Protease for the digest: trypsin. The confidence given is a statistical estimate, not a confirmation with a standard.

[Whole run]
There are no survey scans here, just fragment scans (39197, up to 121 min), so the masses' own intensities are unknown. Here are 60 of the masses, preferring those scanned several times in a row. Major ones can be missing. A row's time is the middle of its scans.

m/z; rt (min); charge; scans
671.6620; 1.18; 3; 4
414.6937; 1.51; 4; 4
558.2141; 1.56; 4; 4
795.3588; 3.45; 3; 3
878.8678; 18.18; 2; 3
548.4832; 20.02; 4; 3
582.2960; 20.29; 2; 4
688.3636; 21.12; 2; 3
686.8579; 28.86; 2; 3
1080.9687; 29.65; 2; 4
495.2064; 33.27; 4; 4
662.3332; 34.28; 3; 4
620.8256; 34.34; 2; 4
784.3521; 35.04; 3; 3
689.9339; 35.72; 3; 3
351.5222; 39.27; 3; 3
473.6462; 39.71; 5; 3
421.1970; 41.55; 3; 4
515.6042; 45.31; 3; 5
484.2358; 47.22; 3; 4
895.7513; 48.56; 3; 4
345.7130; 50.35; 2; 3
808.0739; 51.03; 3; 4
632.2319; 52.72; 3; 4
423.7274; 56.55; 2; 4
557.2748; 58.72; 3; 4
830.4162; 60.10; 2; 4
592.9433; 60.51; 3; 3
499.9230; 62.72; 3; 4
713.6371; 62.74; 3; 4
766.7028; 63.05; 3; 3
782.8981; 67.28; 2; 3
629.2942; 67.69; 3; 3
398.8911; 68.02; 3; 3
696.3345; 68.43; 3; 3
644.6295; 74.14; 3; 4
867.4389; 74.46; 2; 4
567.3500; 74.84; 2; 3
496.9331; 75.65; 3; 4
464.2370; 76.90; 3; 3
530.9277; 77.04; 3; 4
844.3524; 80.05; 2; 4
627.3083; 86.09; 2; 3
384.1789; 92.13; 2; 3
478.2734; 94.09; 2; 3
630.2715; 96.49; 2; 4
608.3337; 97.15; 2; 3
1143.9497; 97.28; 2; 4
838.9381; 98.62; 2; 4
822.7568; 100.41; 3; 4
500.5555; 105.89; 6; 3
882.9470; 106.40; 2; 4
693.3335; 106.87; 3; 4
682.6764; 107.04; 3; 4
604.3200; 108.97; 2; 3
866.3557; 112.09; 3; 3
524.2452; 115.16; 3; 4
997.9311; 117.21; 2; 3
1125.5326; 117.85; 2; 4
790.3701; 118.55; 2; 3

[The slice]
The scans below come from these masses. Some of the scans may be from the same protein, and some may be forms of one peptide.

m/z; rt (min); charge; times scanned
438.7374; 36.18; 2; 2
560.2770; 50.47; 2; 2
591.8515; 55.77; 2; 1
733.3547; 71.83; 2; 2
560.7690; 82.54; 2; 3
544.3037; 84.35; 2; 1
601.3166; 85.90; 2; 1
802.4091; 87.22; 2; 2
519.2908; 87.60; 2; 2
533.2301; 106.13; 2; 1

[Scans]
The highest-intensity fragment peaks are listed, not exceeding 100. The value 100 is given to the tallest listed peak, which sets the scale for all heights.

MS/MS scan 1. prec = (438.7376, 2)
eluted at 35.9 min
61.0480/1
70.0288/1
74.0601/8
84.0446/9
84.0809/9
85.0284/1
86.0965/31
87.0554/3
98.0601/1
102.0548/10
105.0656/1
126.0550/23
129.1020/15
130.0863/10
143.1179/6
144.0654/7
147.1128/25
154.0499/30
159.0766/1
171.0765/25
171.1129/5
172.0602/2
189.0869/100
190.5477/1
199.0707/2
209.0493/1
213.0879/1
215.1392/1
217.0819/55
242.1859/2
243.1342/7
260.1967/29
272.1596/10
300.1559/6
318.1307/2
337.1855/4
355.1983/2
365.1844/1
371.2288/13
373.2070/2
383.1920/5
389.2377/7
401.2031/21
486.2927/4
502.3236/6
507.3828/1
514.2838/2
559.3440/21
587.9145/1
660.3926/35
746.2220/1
First choice: SETGIEIK
Probability: 0.99
Source protein: Chaperone protein DnaK (dnaK, P55994)
Annotation: y1+ = 147.1128, y2+ = 260.1967, y3+ = 389.2377, y4+ = 502.3236, y5+ = 559.3440, y6+ = 660.3926, b2+ = 217.0819, b3+ = 318.1307, y1-H2O+ = 129.1020, y1-NH3+ = 130.0863, y2-H2O+ = 242.1859, y3-H2O+ = 371.2288, b2-H2O+ = 199.0707, a2+ = 189.0869, internal GI-CO = 143.1179, internal TG = 159.0766, internal GI = 171.1129, internal IE-CO = 215.1392, internal IE = 243.1342, internal TGI = 272.1596, internal GIE = 300.1559, internal ETGI = 401.2031, imm T = 74.0601, imm E-H2O = 84.0446, imm K-NH3 = 84.0809, imm L/I = 86.0965, imm E = 102.0548

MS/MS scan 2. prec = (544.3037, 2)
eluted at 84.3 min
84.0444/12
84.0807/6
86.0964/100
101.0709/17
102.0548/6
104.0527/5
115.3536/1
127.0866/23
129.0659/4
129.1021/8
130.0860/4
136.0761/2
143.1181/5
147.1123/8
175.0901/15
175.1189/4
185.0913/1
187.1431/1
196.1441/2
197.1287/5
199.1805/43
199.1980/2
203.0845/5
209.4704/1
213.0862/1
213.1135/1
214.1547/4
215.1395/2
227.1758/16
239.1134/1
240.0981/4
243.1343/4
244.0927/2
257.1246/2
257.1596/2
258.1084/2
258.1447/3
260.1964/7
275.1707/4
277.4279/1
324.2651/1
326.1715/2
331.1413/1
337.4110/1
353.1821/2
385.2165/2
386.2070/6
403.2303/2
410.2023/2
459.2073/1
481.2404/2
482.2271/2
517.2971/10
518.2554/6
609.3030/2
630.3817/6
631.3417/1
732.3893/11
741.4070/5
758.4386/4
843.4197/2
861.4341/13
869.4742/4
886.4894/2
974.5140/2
First choice: LLETLDQQK
Probability: 0.99
Source protein: Bifunctional protein HldE (hldE, O25529)
Annotation: y1+ = 147.1123, y2+ = 275.1707, y3+ = 403.2303, y4+ = 518.2554, y5+ = 631.3417, y6+ = 732.3893, y7+ = 861.4341, y8+ = 974.5140, b2+ = 227.1758, y1-H2O+ = 129.1021, y1-NH3+ = 130.0860, y2-H2O+ = 257.1596, y2-NH3+ = 258.1447, y3-H2O+ = 385.2165, y3-NH3+ = 386.2070, y7-H2O+ = 843.4197, a2+ = 199.1805, internal TL-CO = 187.1431, internal TL-H2O = 197.1287, internal TL = 215.1395, internal LE = 243.1343, internal DQ = 244.0927, internal QQ = 257.1246, internal ETLD = 459.2073, imm E-H2O = 84.0444, imm K-NH3 = 84.0807, imm L/I = 86.0964, imm Q = 101.0709, imm E = 102.0548

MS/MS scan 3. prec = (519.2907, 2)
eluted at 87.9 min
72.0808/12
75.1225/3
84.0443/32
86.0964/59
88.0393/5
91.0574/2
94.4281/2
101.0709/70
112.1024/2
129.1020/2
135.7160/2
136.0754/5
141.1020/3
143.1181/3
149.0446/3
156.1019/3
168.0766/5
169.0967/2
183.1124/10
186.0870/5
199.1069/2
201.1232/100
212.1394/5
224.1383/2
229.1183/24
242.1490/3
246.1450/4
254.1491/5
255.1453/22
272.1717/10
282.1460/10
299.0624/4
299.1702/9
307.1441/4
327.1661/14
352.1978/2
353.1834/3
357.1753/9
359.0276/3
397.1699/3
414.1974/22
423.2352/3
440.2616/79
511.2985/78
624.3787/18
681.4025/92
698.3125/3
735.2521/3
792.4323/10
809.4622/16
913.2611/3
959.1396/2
First choice: DLQGIAPAPR
Probability: 0.99
Source protein: Chaperone protein DnaK (dnaK, P55994)
Annotation: y2+ = 272.1717, y4+ = 440.2616, y5+ = 511.2985, y6+ = 624.3787, y7+ = 681.4025, y8+ = 809.4622, b2+ = 229.1183, b3+ = 357.1753, b4+ = 414.1974, y2-NH3+ = 255.1453, y4-NH3+ = 423.2352, y8-NH3+ = 792.4323, b4-NH3+ = 397.1699, a1+ = 88.0393, a2+ = 201.1232, internal AP-CO = 141.1020, internal AP = 169.0967, internal QG = 186.0870, internal LQ = 242.1490, internal LQG = 299.1702, imm Q-NH3 = 84.0443, imm L/I = 86.0964, imm Q = 101.0709

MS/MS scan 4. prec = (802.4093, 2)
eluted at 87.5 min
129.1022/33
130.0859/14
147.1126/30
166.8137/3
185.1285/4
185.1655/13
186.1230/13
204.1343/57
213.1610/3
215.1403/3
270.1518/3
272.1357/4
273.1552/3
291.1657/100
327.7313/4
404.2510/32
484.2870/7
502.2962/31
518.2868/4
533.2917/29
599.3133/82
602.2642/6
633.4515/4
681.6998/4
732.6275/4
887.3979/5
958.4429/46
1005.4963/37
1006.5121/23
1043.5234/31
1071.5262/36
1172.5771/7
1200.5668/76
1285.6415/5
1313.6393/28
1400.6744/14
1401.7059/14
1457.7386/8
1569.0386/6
First choice: IVDRN(+0.98)GAC(+57.02)AIEISGK
Probability: 0.98
Source protein: Chaperone protein DnaK (dnaK, P55994)
Annotation: y1+ = 147.1126, y2+ = 204.1343, y3+ = 291.1657, y4+ = 404.2510, y5+ = 533.2917, y10+ = 1005.4963, b2+ = 213.1610, b4+ = 484.2870, b5+ = 599.3133, b8+ = 887.3979, b9+ = 958.4429, b10+ = 1071.5262, b11+ = 1200.5668, b12+ = 1313.6393, b13+ = 1400.6744, y1-H2O+ = 129.1022, y1-NH3+ = 130.0859, y2-H2O+ = 186.1230, y3-H2O+ = 273.1552, a2+ = 185.1655, a10+ = 1043.5234, a11+ = 1172.5771, internal AI = 185.1285, internal DR = 272.1357

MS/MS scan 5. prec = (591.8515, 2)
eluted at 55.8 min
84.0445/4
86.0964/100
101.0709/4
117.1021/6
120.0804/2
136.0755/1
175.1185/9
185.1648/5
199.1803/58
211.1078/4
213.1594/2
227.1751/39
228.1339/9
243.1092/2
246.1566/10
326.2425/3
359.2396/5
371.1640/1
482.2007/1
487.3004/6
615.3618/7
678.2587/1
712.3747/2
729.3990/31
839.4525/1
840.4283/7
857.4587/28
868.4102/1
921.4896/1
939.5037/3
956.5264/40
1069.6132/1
First choice: IIVQNQQIAR
Probability: 0.99
Source protein: a variant or close relative of Bifunctional protein HldE (hldE, O25529)
Annotation: y1+ = 175.1185, y2+ = 246.1566, y3+ = 359.2396, y4+ = 487.3004, y5+ = 615.3618, y6+ = 729.3990, y7+ = 857.4587, y8+ = 956.5264, y9+ = 1069.6132, b2+ = 227.1751, b3+ = 326.2425, y6-NH3+ = 712.3747, y7-NH3+ = 840.4283, y8-NH3+ = 939.5037, a2+ = 199.1803, internal IV-CO = 185.1648, internal IV = 213.1594, internal VQ = 228.1339, internal QN = 243.1092, internal QNQ = 371.1640, imm Q-NH3 = 84.0445, imm L/I = 86.0964, imm Q = 101.0709

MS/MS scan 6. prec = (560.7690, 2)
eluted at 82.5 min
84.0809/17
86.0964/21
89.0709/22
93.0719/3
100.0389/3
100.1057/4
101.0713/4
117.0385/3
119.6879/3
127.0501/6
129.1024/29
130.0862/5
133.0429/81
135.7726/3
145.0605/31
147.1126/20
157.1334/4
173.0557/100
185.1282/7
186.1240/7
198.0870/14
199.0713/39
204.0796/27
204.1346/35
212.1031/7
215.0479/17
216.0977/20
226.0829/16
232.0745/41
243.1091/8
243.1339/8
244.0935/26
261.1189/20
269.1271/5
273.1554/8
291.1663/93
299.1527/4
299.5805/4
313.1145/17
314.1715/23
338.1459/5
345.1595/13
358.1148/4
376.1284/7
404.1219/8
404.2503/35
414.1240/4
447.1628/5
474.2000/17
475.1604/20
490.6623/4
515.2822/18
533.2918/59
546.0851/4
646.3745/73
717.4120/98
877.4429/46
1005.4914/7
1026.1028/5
Relative to scan 4, this peptide measures about 483.28 Da lighter. Recurring here: scan 4's y1+, y2+, y3+, y4+, y5+ and y10+. Moved by the same mass: that scan's b8+ to 404.1219 (b4+ here), b9+ to 475.1604 (b5+ here).
First choice: N(+0.98)GAC(+57.02)AIEISGK
Probability: 0.99
Source protein: Chaperone protein DnaK (dnaK, P55994)
Annotation: y1+ = 147.1126, y2+ = 204.1346, y3+ = 291.1663, y4+ = 404.2503, y5+ = 533.2918, y6+ = 646.3745, y7+ = 717.4120, y8+ = 877.4429, y10+ = 1005.4914, b2+ = 173.0557, b3+ = 244.0935, b4+ = 404.1219, b5+ = 475.1604, y1-H2O+ = 129.1024, y1-NH3+ = 130.0862, y2-H2O+ = 186.1240, y3-H2O+ = 273.1554, y5-H2O+ = 515.2822, b3-H2O+ = 226.0829, a2+ = 145.0605, a3+ = 216.0977, a4+ = 376.1284, a5+ = 447.1628, internal AI-CO = 157.1334, internal AI = 185.1282, internal AC(+57.02)-CO = 204.0796, internal AC(+57.02) = 232.0745, internal IE = 243.1339, internal AIE = 314.1715, internal C(+57.02)AI = 345.1595, internal C(+57.02)AIE = 474.2000, imm K-NH3 = 84.0809, imm L/I = 86.0964, imm C(cam) = 133.0429

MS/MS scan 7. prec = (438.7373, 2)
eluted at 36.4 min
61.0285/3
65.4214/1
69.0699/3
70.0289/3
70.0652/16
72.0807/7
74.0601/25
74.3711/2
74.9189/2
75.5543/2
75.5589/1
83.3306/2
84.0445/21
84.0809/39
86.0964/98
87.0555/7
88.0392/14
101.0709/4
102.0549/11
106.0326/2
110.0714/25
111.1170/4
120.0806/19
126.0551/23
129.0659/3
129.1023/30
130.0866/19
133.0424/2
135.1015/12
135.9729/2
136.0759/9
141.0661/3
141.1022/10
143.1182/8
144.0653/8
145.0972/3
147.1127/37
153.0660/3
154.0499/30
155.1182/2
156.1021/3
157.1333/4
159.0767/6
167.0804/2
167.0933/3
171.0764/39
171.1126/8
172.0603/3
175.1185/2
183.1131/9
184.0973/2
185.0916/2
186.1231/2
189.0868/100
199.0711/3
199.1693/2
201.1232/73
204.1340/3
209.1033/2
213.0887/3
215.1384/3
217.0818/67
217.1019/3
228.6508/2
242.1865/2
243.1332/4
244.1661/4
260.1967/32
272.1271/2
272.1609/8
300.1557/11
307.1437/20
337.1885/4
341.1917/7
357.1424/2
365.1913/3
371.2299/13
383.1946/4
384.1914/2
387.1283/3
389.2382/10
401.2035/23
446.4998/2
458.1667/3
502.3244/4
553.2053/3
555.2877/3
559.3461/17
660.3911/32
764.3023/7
Same precursor as scan 1. Recurring here: scan 1's b2+, y1+, y2+, y3+, y4+, y5+ and y6+.
First choice: SETGIEIK
Probability: 0.99
Source protein: Chaperone protein DnaK (dnaK, P55994)
Annotation: y1+ = 147.1127, y2+ = 260.1967, y3+ = 389.2382, y4+ = 502.3244, y5+ = 559.3461, y6+ = 660.3911, b2+ = 217.0818, y1-H2O+ = 129.1023, y1-NH3+ = 130.0866, y2-H2O+ = 242.1865, y3-H2O+ = 371.2299, b2-H2O+ = 199.0711, b4-H2O+ = 357.1424, a2+ = 189.0868, internal TG-H2O = 141.0661, internal GI-CO = 143.1182, internal TG = 159.0767, internal GI = 171.1126, internal IE-CO = 215.1384, internal IE = 243.1332, internal TGI = 272.1609, internal GIE = 300.1557, internal ETGI = 401.2035, imm T = 74.0601, imm E-H2O = 84.0445, imm K-NH3 = 84.0809, imm L/I = 86.0964, imm E = 102.0549

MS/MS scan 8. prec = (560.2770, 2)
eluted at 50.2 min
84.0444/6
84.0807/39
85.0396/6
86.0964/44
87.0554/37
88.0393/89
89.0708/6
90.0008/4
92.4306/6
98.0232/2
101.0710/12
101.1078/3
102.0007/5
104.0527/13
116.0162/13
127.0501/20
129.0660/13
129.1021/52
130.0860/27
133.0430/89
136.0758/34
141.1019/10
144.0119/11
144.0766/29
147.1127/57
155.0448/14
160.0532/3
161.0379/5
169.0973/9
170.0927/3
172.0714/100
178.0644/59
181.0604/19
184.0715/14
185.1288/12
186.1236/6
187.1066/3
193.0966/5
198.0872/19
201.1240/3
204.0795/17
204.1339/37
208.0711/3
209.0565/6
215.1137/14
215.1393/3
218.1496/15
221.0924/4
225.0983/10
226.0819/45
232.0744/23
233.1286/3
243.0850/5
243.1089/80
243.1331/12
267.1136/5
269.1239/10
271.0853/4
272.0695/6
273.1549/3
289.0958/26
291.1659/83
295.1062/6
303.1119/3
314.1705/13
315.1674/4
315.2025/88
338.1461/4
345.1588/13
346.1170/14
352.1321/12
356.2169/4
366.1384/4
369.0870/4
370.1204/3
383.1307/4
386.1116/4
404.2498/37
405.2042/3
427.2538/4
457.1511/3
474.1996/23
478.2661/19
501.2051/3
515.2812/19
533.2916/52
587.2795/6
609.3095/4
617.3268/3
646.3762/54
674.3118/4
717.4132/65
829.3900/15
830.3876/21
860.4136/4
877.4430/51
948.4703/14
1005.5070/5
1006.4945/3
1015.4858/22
Compared with scan 6, this peptide measures about 0.98 Da lighter. Recurring here: scan 6's y2+, y3+, y4+, y5+, y6+, y7+, y8+ and y10+. Moved by the same mass: that scan's b2+ to 172.0714, b3+ to 243.1089.
First choice: NGAC(+57.02)AIEISGK
Probability: 0.99
Source protein: Chaperone protein DnaK (dnaK, P55994)
Annotation: y1+ = 147.1127, y2+ = 204.1339, y3+ = 291.1659, y4+ = 404.2498, y5+ = 533.2916, y6+ = 646.3762, y7+ = 717.4132, y8+ = 877.4430, y10+ = 1005.5070, b2+ = 172.0714, b3+ = 243.1089, b8+ = 829.3900, y1-H2O+ = 129.1021, y1-NH3+ = 130.0860, y2-H2O+ = 186.1236, y2-NH3+ = 187.1066, y3-H2O+ = 273.1549, y5-H2O+ = 515.2812, y8-NH3+ = 860.4136, b2-NH3+ = 155.0448, b3-H2O+ = 225.0983, b3-NH3+ = 226.0819, b4-NH3+ = 386.1116, b5-NH3+ = 457.1511, a1+ = 87.0554, a2+ = 144.0766, a3+ = 215.1137, internal GA-CO = 101.0710, internal GA = 129.0660, internal AI = 185.1288, internal IS = 201.1240, internal AC(+57.02)-CO = 204.0795, internal IE-CO = 215.1393, internal AC(+57.02) = 232.0744, internal IE = 243.1331, internal AC(+57.02)A = 303.1119, internal AIE = 314.1705, internal C(+57.02)AI = 345.1588, internal IEI = 356.2169, internal AIEI = 427.2538, internal C(+57.02)AIE = 474.1996, imm E-H2O = 84.0444, imm K-NH3 = 84.0807, imm L/I = 86.0964, imm K = 101.1078, imm C(cam) = 133.0430
Probable second peptide in the scan: C(+57.02)QGYMYPAK [z=2] - y2+ = 218.1496, b2+ = 289.0958, y3+ = 315.2025, b3+ = 346.1170, y4+ = 478.2661, y5+ = 609.3095

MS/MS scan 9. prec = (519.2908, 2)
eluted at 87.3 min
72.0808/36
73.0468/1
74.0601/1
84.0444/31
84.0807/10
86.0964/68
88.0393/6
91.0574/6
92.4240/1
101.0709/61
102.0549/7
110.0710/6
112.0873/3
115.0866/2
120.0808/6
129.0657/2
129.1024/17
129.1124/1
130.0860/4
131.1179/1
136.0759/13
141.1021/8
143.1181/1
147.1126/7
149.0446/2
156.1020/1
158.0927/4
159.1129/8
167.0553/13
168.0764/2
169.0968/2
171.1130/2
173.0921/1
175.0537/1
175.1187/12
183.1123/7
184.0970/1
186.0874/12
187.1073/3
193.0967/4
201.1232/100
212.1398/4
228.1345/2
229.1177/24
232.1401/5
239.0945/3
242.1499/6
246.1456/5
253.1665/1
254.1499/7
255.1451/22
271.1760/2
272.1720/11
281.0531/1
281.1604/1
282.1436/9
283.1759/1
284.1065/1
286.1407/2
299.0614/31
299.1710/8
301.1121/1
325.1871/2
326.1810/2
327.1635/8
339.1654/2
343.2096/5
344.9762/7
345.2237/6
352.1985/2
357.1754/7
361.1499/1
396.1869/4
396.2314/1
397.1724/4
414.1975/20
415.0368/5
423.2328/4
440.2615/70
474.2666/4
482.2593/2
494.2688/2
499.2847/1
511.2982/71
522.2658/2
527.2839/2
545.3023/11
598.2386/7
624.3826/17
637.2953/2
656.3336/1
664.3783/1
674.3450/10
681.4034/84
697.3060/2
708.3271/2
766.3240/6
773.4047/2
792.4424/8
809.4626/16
Same precursor as scan 3. Recurring here: that scan's b3+, b4+, y2+, y4+, y5+, y6+, y7+ and y8+.
First choice: DLQGIAPAPR
Probability: 0.99
Source protein: Chaperone protein DnaK (dnaK, P55994)
Annotation: y1+ = 175.1187, y2+ = 272.1720, y3+ = 343.2096, y4+ = 440.2615, y5+ = 511.2982, y6+ = 624.3826, y7+ = 681.4034, y8+ = 809.4626, b2+ = 229.1177, b3+ = 357.1754, b4+ = 414.1975, b5+ = 527.2839, y1-NH3+ = 158.0927, y2-NH3+ = 255.1451, y3-NH3+ = 326.1810, y4-NH3+ = 423.2328, y5-NH3+ = 494.2688, y7-NH3+ = 664.3783, y8-NH3+ = 792.4424, b3-H2O+ = 339.1654, b4-H2O+ = 396.1869, b4-NH3+ = 397.1724, a1+ = 88.0393, a2+ = 201.1232, a5+ = 499.2847, internal AP-CO = 141.1021, internal GI-CO = 143.1181, internal AP = 169.0968, internal GI = 171.1130, internal QG = 186.0874, internal LQ = 242.1499, internal LQG = 299.1710, imm Q-NH3 = 84.0444, imm L/I = 86.0964, imm Q = 101.0709, imm R-NH3 = 112.0873, imm R = 129.1124

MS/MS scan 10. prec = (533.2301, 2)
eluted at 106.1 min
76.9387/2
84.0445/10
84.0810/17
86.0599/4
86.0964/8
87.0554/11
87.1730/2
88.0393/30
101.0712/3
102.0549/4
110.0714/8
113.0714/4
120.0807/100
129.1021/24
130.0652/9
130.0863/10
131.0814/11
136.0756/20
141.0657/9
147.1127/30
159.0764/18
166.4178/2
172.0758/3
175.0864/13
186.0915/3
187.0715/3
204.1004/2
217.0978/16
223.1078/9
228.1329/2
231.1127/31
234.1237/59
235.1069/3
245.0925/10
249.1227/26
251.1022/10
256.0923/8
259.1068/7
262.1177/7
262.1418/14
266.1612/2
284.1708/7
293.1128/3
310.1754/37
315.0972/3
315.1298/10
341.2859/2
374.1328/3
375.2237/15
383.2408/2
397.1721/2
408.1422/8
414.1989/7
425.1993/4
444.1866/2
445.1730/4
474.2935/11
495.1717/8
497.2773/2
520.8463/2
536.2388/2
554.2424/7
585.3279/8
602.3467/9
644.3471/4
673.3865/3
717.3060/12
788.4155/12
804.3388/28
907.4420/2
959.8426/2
First choice: NFSYEDYK
Probability: 0.99
Source protein: Carboxynorspermidine/carboxyspermidine decarboxylase (BB432_00975, A0AAX0RL30)
Annotation: y1+ = 147.1127, y2+ = 310.1754, y3+ = 425.1993, y4+ = 554.2424, y5+ = 717.3060, y6+ = 804.3388, b2+ = 262.1177, y1-H2O+ = 129.1021, y1-NH3+ = 130.0863, y4-H2O+ = 536.2388, b2-NH3+ = 245.0925, a1+ = 87.0554, a2+ = 234.1237, internal FS-H2O = 217.0978, internal SY-CO = 223.1078, internal FS = 235.1069, internal SY = 251.1022, internal YE = 293.1128, internal SYED = 495.1717, imm E-H2O = 84.0445, imm K-NH3 = 84.0810, imm D = 88.0393, imm E = 102.0549, imm F = 120.0807, imm Y = 136.0756

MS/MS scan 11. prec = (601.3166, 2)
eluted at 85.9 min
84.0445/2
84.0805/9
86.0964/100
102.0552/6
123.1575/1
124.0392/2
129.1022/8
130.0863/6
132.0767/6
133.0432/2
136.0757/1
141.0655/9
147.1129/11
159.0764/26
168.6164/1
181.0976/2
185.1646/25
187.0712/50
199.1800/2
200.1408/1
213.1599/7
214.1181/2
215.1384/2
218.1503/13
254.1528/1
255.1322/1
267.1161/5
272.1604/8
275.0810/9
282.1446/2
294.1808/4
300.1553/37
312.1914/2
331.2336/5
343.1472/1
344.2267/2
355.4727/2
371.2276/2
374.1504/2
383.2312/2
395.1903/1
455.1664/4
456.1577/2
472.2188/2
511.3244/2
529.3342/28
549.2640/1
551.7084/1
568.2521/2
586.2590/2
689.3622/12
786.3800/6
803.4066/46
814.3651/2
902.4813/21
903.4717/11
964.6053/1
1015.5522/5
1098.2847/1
First choice: GELVNC(+57.02)PTIAK
Probability: 0.99
Source protein: Bifunctional protein HldE (hldE, O25529)
Annotation: y1+ = 147.1129, y2+ = 218.1503, y3+ = 331.2336, y5+ = 529.3342, y6+ = 689.3622, y7+ = 803.4066, y8+ = 902.4813, y9+ = 1015.5522, b2+ = 187.0712, b3+ = 300.1553, y1-H2O+ = 129.1022, y1-NH3+ = 130.0863, y2-H2O+ = 200.1408, y5-H2O+ = 511.3244, y7-NH3+ = 786.3800, b3-H2O+ = 282.1446, a2+ = 159.0764, a3+ = 272.1604, internal LV-CO = 185.1646, internal LV = 213.1599, internal VN = 214.1181, internal TI = 215.1384, internal NC(+57.02) = 275.0810, internal PTI-H2O = 294.1808, internal PTI = 312.1914, internal VNC(+57.02) = 374.1504, internal PTIA = 383.2312, internal C(+57.02)PTI = 472.2188, imm E-H2O = 84.0445, imm K-NH3 = 84.0805, imm L/I = 86.0964, imm E = 102.0552, imm C(cam) = 133.0432

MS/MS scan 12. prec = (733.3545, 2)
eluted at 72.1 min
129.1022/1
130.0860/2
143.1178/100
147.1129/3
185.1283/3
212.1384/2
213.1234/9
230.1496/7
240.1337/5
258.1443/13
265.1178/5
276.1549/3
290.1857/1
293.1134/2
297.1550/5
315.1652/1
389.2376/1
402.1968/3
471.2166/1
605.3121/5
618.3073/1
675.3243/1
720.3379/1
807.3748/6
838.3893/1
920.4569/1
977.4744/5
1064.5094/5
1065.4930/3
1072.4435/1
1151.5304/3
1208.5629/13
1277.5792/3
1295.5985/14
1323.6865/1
First choice: (+57.02)-ISGSSGLSDSEIEK
Probability: 0.70
Not ruled out: anything else, 0.30
Source protein: Chaperone protein DnaK (dnaK, P55994), if the peptide is right
Annotation: y1+ = 147.1129, y2+ = 276.1549, y3+ = 389.2376, y5+ = 605.3121, y6+ = 720.3379, y7+ = 807.3748, y8+ = 920.4569, y9+ = 977.4744, y10+ = 1064.5094, y11+ = 1151.5304, y12+ = 1208.5629, y13+ = 1295.5985, b2+ = 258.1443, b3+ = 315.1652, b4+ = 402.1968, y1-H2O+ = 129.1022, y1-NH3+ = 130.0860, y13-H2O+ = 1277.5792, b2-H2O+ = 240.1337, b3-H2O+ = 297.1550, b5-H2O+ = 471.2166, a1+ = 143.1178, a2+ = 230.1496

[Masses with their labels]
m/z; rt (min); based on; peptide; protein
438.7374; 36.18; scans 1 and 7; SETGIEIK; dnaK
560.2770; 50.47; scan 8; NGAC(+57.02)AIEISGK; dnaK
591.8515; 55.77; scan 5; IIVQNQQIAR; a variant or close relative of hldE
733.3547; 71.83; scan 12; (+57.02)-ISGSSGLSDSEIEK (uncertain); dnaK, if the peptide is right
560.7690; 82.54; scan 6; N(+0.98)GAC(+57.02)AIEISGK; dnaK
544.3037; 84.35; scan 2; LLETLDQQK; hldE
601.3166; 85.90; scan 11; GELVNC(+57.02)PTIAK; hldE
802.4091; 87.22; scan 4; IVDRN(+0.98)GAC(+57.02)AIEISGK; dnaK
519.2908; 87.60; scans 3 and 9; DLQGIAPAPR; dnaK
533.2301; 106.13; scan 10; NFSYEDYK; Carboxynorspermidine/carboxyspermidine decarboxylase (A0AAX0RL30)

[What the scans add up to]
- Scans 1, 3, 4, 6, 7, 8 and 9: 4 peptides of Chaperone protein DnaK (dnaK, P55994). These scans cover residues 93-107, 240-247 and 452-461 of its 620 residues. Scan 12 may belong here too.
- Scans 2, 5 and 11: 3 peptides of Bifunctional protein HldE (hldE, O25529) or of its close relatives.